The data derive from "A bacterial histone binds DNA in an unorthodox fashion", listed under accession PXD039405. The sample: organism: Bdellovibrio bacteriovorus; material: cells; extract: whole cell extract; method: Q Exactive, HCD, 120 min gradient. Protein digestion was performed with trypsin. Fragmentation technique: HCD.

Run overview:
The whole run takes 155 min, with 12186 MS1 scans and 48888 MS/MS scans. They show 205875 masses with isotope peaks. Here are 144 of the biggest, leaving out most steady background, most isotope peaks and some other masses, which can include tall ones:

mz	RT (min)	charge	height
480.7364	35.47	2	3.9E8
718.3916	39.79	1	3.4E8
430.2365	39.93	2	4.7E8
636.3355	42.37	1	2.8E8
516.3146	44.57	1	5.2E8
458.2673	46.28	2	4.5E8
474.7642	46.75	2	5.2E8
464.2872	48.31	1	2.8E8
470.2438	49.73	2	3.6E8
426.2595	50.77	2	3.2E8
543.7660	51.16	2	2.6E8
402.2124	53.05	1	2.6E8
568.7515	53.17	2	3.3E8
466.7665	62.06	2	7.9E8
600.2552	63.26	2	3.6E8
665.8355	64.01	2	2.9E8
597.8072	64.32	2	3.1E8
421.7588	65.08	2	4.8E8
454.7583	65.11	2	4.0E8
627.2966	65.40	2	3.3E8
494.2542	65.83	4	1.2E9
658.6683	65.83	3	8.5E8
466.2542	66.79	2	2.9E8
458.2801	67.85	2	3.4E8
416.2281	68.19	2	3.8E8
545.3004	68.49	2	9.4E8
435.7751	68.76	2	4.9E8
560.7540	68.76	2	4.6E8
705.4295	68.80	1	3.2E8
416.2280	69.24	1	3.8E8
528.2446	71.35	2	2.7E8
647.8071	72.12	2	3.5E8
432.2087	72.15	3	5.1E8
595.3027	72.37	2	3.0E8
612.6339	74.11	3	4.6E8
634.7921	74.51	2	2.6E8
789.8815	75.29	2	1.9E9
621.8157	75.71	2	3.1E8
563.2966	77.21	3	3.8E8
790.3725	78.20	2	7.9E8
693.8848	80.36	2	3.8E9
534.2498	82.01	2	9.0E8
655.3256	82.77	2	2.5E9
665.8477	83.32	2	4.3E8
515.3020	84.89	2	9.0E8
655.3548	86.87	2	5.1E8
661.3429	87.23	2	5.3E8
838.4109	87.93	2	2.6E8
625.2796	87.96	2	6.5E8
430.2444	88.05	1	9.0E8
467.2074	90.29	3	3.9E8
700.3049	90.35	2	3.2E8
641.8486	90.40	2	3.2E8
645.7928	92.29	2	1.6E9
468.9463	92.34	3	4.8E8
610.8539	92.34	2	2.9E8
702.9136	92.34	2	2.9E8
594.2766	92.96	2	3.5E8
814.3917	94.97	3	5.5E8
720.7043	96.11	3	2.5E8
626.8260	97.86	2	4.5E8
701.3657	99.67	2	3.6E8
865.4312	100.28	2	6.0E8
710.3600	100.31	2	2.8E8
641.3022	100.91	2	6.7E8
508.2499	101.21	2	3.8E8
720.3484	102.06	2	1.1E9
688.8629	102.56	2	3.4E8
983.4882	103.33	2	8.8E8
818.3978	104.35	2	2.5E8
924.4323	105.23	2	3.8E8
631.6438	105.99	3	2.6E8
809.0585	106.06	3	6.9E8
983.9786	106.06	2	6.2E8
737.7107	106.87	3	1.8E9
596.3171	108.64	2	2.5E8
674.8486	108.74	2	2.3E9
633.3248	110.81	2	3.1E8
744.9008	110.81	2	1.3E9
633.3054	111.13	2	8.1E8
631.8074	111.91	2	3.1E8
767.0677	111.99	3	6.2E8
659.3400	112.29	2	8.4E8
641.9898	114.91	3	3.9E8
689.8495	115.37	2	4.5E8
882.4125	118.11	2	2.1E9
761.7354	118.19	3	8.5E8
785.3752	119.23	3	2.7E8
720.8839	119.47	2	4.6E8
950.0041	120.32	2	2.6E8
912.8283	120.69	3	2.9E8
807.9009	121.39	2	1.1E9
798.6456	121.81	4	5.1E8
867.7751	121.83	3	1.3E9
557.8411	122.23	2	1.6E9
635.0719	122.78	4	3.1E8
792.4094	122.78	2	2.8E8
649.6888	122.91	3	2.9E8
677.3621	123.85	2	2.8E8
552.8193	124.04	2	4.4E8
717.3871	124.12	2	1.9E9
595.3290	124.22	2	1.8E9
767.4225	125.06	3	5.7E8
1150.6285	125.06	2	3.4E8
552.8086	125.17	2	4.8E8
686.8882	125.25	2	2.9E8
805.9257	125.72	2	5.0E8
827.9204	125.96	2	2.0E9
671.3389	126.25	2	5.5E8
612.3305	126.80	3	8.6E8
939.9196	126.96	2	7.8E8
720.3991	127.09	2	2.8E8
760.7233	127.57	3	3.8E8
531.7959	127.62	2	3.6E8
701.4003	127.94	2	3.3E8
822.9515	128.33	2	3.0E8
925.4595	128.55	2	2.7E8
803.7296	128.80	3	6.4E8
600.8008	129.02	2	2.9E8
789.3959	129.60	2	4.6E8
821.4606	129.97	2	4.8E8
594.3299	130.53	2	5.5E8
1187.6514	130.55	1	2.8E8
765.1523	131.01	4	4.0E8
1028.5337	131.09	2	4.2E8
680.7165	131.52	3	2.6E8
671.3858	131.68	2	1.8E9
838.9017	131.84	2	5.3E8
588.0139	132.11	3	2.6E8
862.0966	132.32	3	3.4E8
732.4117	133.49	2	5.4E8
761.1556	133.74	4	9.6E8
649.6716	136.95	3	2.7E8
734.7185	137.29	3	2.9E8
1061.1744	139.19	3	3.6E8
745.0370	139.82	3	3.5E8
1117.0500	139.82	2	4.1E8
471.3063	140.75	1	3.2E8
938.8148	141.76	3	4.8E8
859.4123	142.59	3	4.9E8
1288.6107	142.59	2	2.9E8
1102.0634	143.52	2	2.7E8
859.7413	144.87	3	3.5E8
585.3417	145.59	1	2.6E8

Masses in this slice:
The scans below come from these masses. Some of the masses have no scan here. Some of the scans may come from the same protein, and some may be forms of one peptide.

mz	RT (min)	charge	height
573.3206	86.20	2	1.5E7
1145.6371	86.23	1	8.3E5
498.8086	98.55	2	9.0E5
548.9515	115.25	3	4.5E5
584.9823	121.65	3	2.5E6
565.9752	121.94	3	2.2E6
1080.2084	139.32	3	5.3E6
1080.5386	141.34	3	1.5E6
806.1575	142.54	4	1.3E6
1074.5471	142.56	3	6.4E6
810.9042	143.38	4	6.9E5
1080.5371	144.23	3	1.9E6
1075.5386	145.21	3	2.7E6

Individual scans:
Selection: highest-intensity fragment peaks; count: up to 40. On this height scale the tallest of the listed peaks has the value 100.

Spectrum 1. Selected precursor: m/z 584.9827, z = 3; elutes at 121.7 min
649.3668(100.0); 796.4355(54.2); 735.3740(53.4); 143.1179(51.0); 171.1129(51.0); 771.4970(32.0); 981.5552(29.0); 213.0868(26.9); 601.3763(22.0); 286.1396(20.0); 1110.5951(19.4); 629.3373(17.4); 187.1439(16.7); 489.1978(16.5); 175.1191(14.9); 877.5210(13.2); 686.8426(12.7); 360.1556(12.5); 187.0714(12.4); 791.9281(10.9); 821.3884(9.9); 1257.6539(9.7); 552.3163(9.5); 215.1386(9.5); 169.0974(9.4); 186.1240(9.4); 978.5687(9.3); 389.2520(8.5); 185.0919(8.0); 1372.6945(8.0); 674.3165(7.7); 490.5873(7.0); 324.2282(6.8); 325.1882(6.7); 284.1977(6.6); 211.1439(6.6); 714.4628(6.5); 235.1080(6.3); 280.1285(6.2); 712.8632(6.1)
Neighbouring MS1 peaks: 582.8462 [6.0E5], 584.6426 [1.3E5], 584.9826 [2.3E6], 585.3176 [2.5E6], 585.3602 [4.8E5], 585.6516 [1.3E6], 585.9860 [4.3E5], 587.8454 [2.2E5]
Best match: AVLPDFEK(+57.02)FPYTIR
Confidence: 0.90
Source protein: Polyribonucleotide nucleotidyltransferase (pnp, Q6MMS2)
Explained peaks:
mz,ion
175.1191,y1
389.2520,y3
552.3163,y4
649.3668,y5
325.1882,y5^2
796.4355,y6
981.5552,y7
1110.5951,y8
1257.6539,y9
629.3373,y9^2
1372.6945,y10
686.8426,y10^2
735.3740,y11^2
490.5873,y11^3
171.1129,b2
284.1977,b3
186.1240,y3-18^2
143.1179,a2
185.0919,int PD-28
187.1439,int TI-28
211.1439,int LP
213.0868,int PD
215.1386,int TI
360.1556,int PDF
489.1978,int PDFE
674.3165,int PDFEK(+57.02)
821.3884,int PDFEK(+57.02)F

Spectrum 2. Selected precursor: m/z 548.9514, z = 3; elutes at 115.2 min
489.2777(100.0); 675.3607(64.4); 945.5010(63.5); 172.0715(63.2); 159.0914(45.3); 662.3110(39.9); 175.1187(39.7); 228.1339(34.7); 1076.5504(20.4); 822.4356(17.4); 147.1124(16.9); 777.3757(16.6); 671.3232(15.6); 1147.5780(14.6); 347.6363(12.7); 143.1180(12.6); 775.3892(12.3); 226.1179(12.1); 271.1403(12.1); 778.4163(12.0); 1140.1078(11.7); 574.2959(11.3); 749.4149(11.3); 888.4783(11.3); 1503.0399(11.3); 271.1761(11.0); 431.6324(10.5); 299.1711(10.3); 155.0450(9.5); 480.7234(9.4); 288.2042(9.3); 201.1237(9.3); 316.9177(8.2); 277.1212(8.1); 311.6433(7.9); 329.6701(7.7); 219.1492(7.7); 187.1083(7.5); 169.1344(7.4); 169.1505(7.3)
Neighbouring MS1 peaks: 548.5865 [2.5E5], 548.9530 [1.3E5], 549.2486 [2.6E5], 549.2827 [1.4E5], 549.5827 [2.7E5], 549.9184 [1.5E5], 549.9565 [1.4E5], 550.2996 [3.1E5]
Best match: GNVAGVAMGLIK(+58.01)EGDR
Confidence: 0.70
Source protein: Polyribonucleotide nucleotidyltransferase (pnp, Q6MMS2), if the peptide is right
Explained peaks:
mz,ion
175.1187,y1
662.3110,y5
775.3892,y6
888.4783,y7
945.5010,y8
1076.5504,y9
1147.5780,y10
574.2959,y10^2
172.0715,b2
271.1403,b3
155.0450,b2-17
228.1339,int VAG
299.1711,int AGVA

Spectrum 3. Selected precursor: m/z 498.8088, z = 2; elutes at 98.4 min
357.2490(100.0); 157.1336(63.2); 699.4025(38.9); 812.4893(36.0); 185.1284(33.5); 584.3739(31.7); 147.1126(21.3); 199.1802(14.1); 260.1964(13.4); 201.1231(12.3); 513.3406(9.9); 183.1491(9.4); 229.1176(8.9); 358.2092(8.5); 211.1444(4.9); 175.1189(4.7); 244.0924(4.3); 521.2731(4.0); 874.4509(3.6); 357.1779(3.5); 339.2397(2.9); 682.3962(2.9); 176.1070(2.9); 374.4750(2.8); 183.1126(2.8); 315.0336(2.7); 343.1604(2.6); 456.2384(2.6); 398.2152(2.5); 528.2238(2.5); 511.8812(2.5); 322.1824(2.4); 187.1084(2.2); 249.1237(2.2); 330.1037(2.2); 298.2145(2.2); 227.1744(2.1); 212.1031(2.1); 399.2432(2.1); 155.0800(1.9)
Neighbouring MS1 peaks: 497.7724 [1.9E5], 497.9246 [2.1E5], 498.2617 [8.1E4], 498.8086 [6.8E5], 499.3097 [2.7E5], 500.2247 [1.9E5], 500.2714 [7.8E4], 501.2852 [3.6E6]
Best match: ALLDAGVPLK
Confidence: 0.99
Source protein: Polyribonucleotide nucleotidyltransferase (pnp, Q6MMS2)
Explained peaks:
mz,ion
147.1126,y1
260.1964,y2
357.2490,y3
513.3406,y5
584.3739,y6
699.4025,y7
812.4893,y8
185.1284,b2
298.2145,b3
339.2397,y3-18
157.1336,a2
183.1491,int PL-28
199.1802,int LL-28
201.1231,int LD-28
211.1444,int PL
227.1744,int LL
229.1176,int LD
244.0924,int DAG
343.1604,int DAGV
357.1779,int LDAG

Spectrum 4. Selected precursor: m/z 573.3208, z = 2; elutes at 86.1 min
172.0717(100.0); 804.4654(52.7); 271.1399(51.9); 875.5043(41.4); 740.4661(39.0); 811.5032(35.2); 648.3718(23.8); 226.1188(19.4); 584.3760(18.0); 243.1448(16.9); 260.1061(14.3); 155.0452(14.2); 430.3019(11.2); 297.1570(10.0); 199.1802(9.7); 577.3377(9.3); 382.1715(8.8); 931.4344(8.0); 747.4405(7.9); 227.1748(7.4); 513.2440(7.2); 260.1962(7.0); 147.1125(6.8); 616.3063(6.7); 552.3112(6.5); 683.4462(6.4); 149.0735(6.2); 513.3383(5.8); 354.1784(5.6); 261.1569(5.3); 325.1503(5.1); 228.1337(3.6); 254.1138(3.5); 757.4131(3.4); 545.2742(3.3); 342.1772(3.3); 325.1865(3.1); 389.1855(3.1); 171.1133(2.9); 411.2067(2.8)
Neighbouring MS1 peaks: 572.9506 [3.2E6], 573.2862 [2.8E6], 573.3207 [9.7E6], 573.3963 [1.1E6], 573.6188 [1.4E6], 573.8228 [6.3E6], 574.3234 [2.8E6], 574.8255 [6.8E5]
Best match: GNVAGVAM(+15.99)GLIK
Confidence: 0.99
Source protein: Polyribonucleotide nucleotidyltransferase (pnp, Q6MMS2)
Explained peaks:
mz,ion
147.1125,y1
260.1962,y2
430.3019,y4
577.3377,y5
648.3718,y6
747.4405,y7
804.4654,y8
875.5043,y9
172.0717,b2
271.1399,b3
342.1772,b4
513.3383,y5-64
584.3760,y6-64
683.4462,y7-64
740.4661,y8-64
811.5032,y9-64
155.0452,b2-17
254.1138,b3-17
325.1503,b4-17
382.1715,b5-17
243.1448,a3
171.1133,int VA
199.1802,int LI-28
227.1748,int LI
228.1337,int VAG
389.1855,int AM(+15.99)GL

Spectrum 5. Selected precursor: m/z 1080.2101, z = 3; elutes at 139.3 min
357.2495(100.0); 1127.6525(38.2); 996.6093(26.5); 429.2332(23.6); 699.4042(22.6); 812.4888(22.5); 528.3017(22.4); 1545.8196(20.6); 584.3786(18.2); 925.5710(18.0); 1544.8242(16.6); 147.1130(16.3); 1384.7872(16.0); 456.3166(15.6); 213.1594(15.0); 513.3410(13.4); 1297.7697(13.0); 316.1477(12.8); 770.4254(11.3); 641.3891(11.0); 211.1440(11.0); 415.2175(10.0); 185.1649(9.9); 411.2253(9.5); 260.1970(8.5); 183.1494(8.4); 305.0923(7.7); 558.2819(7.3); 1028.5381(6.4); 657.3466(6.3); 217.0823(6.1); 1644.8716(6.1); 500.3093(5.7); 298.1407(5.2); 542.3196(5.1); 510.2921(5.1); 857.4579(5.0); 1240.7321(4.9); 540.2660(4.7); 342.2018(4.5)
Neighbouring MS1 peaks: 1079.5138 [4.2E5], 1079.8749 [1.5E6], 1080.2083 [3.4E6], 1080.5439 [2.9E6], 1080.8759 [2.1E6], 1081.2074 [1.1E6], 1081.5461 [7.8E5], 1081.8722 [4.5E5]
Best match: IVSEVLESNGSSSM(+15.99)GTVC(+57.02)SGIMALLDAGVPLK selected as M+1
Confidence: 0.98
Source protein: Polyribonucleotide nucleotidyltransferase (pnp, Q6MMS2)
Explained peaks:
mz,ion
147.1130,y1
260.1970,y2
357.2495,y3
456.3166,y4
513.3410,y5
584.3786,y6
699.4042,y7
812.4888,y8
925.5710,y9
996.6093,y10
1127.6525,y11
1240.7321,y12
1297.7697,y13
1384.7872,y14
1544.8242,y15
213.1594,b2
429.2332,b4
528.3017,b5
641.3891,b6
770.4254,b7
857.4579,b8
1028.5381,b10
411.2253,b4-18
510.2921,b5-18
185.1649,a2
500.3093,a5
183.1494,int PL-28
211.1440,int PL
217.0823,int SE
298.1407,int VSE-18
305.0923,int C(+57.02)SG
316.1477,int VSE
342.2018,int EVL
415.2175,int VSEV
1545.8196,y15+i

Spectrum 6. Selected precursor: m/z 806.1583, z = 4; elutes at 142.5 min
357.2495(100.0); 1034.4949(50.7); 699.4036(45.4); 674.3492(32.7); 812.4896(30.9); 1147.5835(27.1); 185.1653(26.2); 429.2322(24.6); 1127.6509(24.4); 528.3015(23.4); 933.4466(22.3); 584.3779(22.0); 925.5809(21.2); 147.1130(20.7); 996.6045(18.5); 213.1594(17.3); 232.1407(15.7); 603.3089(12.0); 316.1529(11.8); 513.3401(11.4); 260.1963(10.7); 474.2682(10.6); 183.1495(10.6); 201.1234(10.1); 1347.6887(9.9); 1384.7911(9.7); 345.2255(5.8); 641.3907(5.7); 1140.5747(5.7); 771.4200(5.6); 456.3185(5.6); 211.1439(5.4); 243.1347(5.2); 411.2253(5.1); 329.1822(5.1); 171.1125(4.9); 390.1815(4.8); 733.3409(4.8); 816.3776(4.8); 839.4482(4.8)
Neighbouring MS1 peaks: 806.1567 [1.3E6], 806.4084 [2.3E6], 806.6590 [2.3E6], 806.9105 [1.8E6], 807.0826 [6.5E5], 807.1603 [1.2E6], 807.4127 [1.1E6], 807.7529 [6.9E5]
Relative to scan 3, the neutral mass is about 2225.00 Da heavier. Recurring here: that scan's y1, y2, y3, y5, y6, y7 and y8.
Best match: IVSEVLESNGSSSMGTVC(+57.02)SGIMALLDAGVPLK
Confidence: 0.99
Source protein: Polyribonucleotide nucleotidyltransferase (pnp, Q6MMS2)
Explained peaks:
mz,ion
147.1130,y1
260.1963,y2
357.2495,y3
456.3185,y4
513.3401,y5
584.3779,y6
699.4036,y7
812.4896,y8
925.5809,y9
996.6045,y10
1127.6509,y11
1384.7911,y14
213.1594,b2
429.2322,b4
528.3015,b5
641.3907,b6
411.2253,b4-18
839.4482,b8-18
185.1653,a2
183.1495,int PL-28
201.1234,int TV
211.1439,int PL
243.1347,int LE
316.1529,int VSE
Likely co-fragmented peptide: VAISAAALENMSLITQMAEEIGR, 3+, precursor 806.75. Ions: b2 171.1125, y2 232.1407, y3 345.2255, y4 474.2682, y5 603.3089, y6 674.3492, y8 933.4466, y9 1034.4949, y10 1147.5835, y12 1347.6887

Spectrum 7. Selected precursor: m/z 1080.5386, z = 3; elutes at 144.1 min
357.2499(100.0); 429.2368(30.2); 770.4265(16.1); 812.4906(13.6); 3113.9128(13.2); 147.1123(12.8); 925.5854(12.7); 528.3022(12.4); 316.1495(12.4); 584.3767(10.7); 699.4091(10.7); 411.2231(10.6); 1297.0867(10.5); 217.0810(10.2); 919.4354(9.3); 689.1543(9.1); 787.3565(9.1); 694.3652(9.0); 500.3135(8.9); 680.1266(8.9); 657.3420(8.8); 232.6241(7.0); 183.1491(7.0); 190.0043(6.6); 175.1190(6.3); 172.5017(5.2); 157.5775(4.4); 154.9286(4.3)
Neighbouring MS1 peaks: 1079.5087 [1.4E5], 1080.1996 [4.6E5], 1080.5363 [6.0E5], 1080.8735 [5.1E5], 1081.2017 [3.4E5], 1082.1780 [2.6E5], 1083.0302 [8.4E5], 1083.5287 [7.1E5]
Best match: IVSEVLESN(+0.98)GSSSMGTVC(+57.02)SGIM(+15.99)ALLDAGVPLK selected as M+1
Confidence: 0.60
Lower-ranked matches: IVSEVLESNGSSSMGTVC(+57.02)SGIM(+15.99)ALLDAGVPLK selected as M+2 - 0.15; IVSEVLESNGSSSM(+15.99)GTVC(+57.02)SGIMALLDAGVPLK selected as M+2 - 0.10
Source protein: Polyribonucleotide nucleotidyltransferase (pnp, Q6MMS2)
Explained peaks (top candidate):
mz,ion
147.1123,y1
357.2499,y3
584.3767,y6
699.4091,y7
812.4906,y8
925.5854,y9
429.2368,b4
528.3022,b5
770.4265,b7
411.2231,b4-18
217.0810,int SE
316.1495,int VSE

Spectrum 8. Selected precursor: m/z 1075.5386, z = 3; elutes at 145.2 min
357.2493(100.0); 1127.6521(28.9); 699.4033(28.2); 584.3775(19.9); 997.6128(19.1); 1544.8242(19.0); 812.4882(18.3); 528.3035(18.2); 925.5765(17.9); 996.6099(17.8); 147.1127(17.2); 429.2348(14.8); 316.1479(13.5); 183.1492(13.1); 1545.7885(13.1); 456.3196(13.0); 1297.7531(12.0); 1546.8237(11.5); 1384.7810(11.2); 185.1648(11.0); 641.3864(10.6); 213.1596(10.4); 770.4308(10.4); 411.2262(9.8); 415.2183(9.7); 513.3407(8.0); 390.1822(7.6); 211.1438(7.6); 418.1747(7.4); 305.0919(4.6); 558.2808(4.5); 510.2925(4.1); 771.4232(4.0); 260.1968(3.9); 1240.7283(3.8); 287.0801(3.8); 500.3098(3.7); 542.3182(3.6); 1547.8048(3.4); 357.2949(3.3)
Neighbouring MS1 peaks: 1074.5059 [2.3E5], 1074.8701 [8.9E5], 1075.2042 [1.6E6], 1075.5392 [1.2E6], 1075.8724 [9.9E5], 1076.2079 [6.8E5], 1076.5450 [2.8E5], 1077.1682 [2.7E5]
Best match: IVSEVLESN(+0.98)GSSSMGTVC(+57.02)SGIMALLDAGVPLK selected as M+2
Confidence: 0.85
Source protein: Polyribonucleotide nucleotidyltransferase (pnp, Q6MMS2)
Explained peaks:
mz,ion
147.1127,y1
260.1968,y2
357.2493,y3
456.3196,y4
513.3407,y5
584.3775,y6
699.4033,y7
812.4882,y8
925.5765,y9
996.6099,y10
1127.6521,y11
1240.7283,y12
1297.7531,y13
1384.7810,y14
1544.8242,y15
213.1596,b2
429.2348,b4
528.3035,b5
641.3864,b6
770.4308,b7
411.2262,b4-18
510.2925,b5-18
185.1648,a2
500.3098,a5
183.1492,int PL-28
211.1438,int PL
287.0801,int C(+57.02)SG-18
305.0919,int C(+57.02)SG
316.1479,int VSE
415.2183,int VSEV
418.1747,int GTVC(+57.02)
997.6128,y10+i

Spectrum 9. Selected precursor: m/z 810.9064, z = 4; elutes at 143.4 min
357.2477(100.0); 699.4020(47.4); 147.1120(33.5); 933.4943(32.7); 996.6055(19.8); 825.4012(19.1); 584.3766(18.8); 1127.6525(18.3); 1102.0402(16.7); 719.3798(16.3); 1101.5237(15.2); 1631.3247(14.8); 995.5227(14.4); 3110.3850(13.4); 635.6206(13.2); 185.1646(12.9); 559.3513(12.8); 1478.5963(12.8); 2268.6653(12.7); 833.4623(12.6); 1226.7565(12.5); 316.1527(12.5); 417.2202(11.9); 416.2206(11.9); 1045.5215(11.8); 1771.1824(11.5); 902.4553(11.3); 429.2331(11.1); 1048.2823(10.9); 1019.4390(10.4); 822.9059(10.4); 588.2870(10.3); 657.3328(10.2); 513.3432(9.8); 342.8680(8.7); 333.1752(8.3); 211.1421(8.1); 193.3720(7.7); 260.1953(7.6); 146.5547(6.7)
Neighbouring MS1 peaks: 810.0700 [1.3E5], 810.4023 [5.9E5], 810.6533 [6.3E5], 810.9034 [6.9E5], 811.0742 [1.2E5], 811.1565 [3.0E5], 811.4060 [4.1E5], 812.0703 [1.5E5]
Best match: IVSEVLESN(+0.98)GSSSM(+15.99)GTVC(+57.02)SGIMALLDAGVPLK selected as M+2
Confidence: 0.75
Lower-ranked matches: IVSEVLESNGSSSM(+15.99)GTVC(+57.02)SGIMALLDAGVPLK selected as M+3 - 0.10
A deamidated peptide is hard to tell from a heavier isotope of the unmodified one.
Source protein: Polyribonucleotide nucleotidyltransferase (pnp, Q6MMS2)
Explained peaks (top candidate):
mz,ion
147.1120,y1
260.1953,y2
357.2477,y3
513.3432,y5
584.3766,y6
699.4020,y7
996.6055,y10
1127.6525,y11
429.2331,b4
185.1646,a2
211.1421,int PL

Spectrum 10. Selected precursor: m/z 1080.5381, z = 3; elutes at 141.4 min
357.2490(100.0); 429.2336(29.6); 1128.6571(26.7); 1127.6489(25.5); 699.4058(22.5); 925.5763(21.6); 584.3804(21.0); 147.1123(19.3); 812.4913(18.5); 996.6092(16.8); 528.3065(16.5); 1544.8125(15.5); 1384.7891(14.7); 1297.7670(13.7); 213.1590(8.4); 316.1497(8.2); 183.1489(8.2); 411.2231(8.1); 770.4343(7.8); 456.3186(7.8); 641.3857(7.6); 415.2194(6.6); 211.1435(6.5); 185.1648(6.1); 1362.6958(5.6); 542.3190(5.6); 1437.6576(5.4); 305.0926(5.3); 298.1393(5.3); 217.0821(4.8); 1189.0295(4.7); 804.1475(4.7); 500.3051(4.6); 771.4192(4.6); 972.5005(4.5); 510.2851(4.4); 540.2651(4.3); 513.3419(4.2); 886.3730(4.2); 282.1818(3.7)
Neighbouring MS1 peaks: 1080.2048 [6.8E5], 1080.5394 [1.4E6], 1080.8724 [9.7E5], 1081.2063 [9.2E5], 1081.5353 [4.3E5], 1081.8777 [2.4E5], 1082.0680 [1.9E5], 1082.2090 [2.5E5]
Best match: IVSEVLESN(+0.98)GSSSM(+15.99)GTVC(+57.02)SGIMALLDAGVPLK selected as M+1
Confidence: 0.85
Source protein: Polyribonucleotide nucleotidyltransferase (pnp, Q6MMS2)
Explained peaks:
mz,ion
147.1123,y1
357.2490,y3
456.3186,y4
513.3419,y5
584.3804,y6
699.4058,y7
812.4913,y8
925.5763,y9
996.6092,y10
1127.6489,y11
1297.7670,y13
1384.7891,y14
1544.8125,y15
213.1590,b2
429.2336,b4
528.3065,b5
641.3857,b6
770.4343,b7
972.5005,b9
1437.6576,b14
282.1818,b3-18
411.2231,b4-18
510.2851,b5-18
185.1648,a2
500.3051,a5
183.1489,int PL-28
211.1435,int PL
217.0821,int SE
298.1393,int VSE-18
305.0926,int C(+57.02)SG
316.1497,int VSE
415.2194,int VSEV
1128.6571,y11+i

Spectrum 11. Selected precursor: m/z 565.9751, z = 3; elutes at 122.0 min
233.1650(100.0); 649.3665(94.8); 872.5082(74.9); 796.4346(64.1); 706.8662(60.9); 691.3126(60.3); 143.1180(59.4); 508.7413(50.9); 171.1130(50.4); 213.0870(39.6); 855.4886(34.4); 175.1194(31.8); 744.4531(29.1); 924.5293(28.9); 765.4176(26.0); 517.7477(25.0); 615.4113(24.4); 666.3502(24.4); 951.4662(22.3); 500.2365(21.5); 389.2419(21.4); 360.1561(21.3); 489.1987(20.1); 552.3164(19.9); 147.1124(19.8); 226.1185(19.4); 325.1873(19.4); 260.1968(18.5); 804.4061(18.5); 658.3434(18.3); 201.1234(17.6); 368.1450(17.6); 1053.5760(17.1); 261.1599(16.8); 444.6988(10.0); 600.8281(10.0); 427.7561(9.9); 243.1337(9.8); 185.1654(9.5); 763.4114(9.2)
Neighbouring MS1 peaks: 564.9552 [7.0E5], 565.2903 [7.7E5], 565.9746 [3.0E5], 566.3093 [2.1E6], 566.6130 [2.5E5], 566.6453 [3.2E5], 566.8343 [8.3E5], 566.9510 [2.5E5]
Relative to scan 1, the neutral mass is about 57.02 Da lighter. Shared peaks include scan 1's b2, y1, y4, y5, y5^2 and y6. Shifted by that mass, divided by the ion's charge: that scan's y7 to 924.5293, y8 to 1053.5760, y9^2 to 600.8281, y10^2 to 658.3434, y11^2 to 706.8662.
Best match: AVLPDFEKFPYTIR
Confidence: 0.99
Source protein: Polyribonucleotide nucleotidyltransferase (pnp, Q6MMS2)
Explained peaks:
mz,ion
175.1194,y1
552.3164,y4
649.3665,y5
325.1873,y5^2
796.4346,y6
924.5293,y7
1053.5760,y8
600.8281,y9^2
658.3434,y10^2
706.8662,y11^2
763.4114,y12^2
171.1130,b2
143.1180,a2
360.1561,int PDF
489.1987,int PDFE
Likely co-fragmented peptide: FIQELIELK, 2+, precursor 566.84. Ions: y1 147.1124, y2 260.1968, b2 261.1599, y3 389.2419, y5 615.4113, y6 744.4531, y7 872.5082

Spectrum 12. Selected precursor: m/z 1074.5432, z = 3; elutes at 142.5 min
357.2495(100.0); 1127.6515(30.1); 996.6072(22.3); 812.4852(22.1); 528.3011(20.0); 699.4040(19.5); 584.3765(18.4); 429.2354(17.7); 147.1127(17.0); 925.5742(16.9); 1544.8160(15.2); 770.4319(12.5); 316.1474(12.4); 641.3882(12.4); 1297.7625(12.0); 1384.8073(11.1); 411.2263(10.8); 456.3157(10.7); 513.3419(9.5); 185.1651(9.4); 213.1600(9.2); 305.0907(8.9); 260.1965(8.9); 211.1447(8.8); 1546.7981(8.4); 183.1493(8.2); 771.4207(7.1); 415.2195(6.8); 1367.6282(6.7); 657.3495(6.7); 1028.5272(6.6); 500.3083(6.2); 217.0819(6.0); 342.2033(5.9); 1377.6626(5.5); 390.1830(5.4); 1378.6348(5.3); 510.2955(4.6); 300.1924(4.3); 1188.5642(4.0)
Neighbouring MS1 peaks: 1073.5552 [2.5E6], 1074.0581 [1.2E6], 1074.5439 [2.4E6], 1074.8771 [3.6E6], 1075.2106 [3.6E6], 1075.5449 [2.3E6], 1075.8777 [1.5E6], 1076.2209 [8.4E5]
Same neutral mass as scan 6, in a different charge state and at about the same time. Recurring here: scan 6's y4, y5, y6, y7, y8, y9, y10 and y11.
Best match: IVSEVLESNGSSSMGTVC(+57.02)SGIMALLDAGVPLK
Confidence: 0.99
Source protein: Polyribonucleotide nucleotidyltransferase (pnp, Q6MMS2)
Explained peaks:
mz,ion
147.1127,y1
260.1965,y2
357.2495,y3
456.3157,y4
513.3419,y5
584.3765,y6
699.4040,y7
812.4852,y8
925.5742,y9
996.6072,y10
1127.6515,y11
1297.7625,y13
1544.8160,y15
213.1600,b2
300.1924,b3
429.2354,b4
528.3011,b5
641.3882,b6
770.4319,b7
1028.5272,b10
411.2263,b4-18
510.2955,b5-18
185.1651,a2
500.3083,a5
183.1493,int PL-28
211.1447,int PL
217.0819,int SE
305.0907,int C(+57.02)SG
342.2033,int EVL
415.2195,int VSEV

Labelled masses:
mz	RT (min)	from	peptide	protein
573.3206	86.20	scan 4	GNVAGVAM(+15.99)GLIK	pnp
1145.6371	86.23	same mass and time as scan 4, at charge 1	GNVAGVAM(+15.99)GLIK	pnp
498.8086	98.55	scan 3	ALLDAGVPLK	pnp
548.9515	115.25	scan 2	GNVAGVAMGLIK(+58.01)EGDR (uncertain)	pnp, if the peptide is right
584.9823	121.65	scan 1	AVLPDFEK(+57.02)FPYTIR	pnp
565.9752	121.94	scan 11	AVLPDFEKFPYTIR	pnp
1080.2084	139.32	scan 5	IVSEVLESNGSSSM(+15.99)GTVC(+57.02)SGIMALLDAGVPLK selected as M+1	pnp
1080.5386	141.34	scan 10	IVSEVLESN(+0.98)GSSSM(+15.99)GTVC(+57.02)SGIMALLDAGVPLK selected as M+1	pnp
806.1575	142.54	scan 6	IVSEVLESNGSSSMGTVC(+57.02)SGIMALLDAGVPLK	pnp
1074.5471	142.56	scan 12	IVSEVLESNGSSSMGTVC(+57.02)SGIMALLDAGVPLK	pnp
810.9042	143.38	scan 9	IVSEVLESN(+0.98)GSSSM(+15.99)GTVC(+57.02)SGIMALLDAGVPLK selected as M+2 (uncertain)	pnp
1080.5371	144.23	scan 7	IVSEVLESN(+0.98)GSSSMGTVC(+57.02)SGIM(+15.99)ALLDAGVPLK selected as M+1 (modification uncertain)	pnp
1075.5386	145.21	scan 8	IVSEVLESN(+0.98)GSSSMGTVC(+57.02)SGIMALLDAGVPLK selected as M+2	pnp

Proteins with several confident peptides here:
- Scans 1, 3, 4, 5, 6, 7, 8, 9, 10, 11 and 12: 4 peptides of Polyribonucleotide nucleotidyltransferase (pnp, Q6MMS2). These scans cover residues 416-473 of its 697 residues. Scan 2 may belong here too.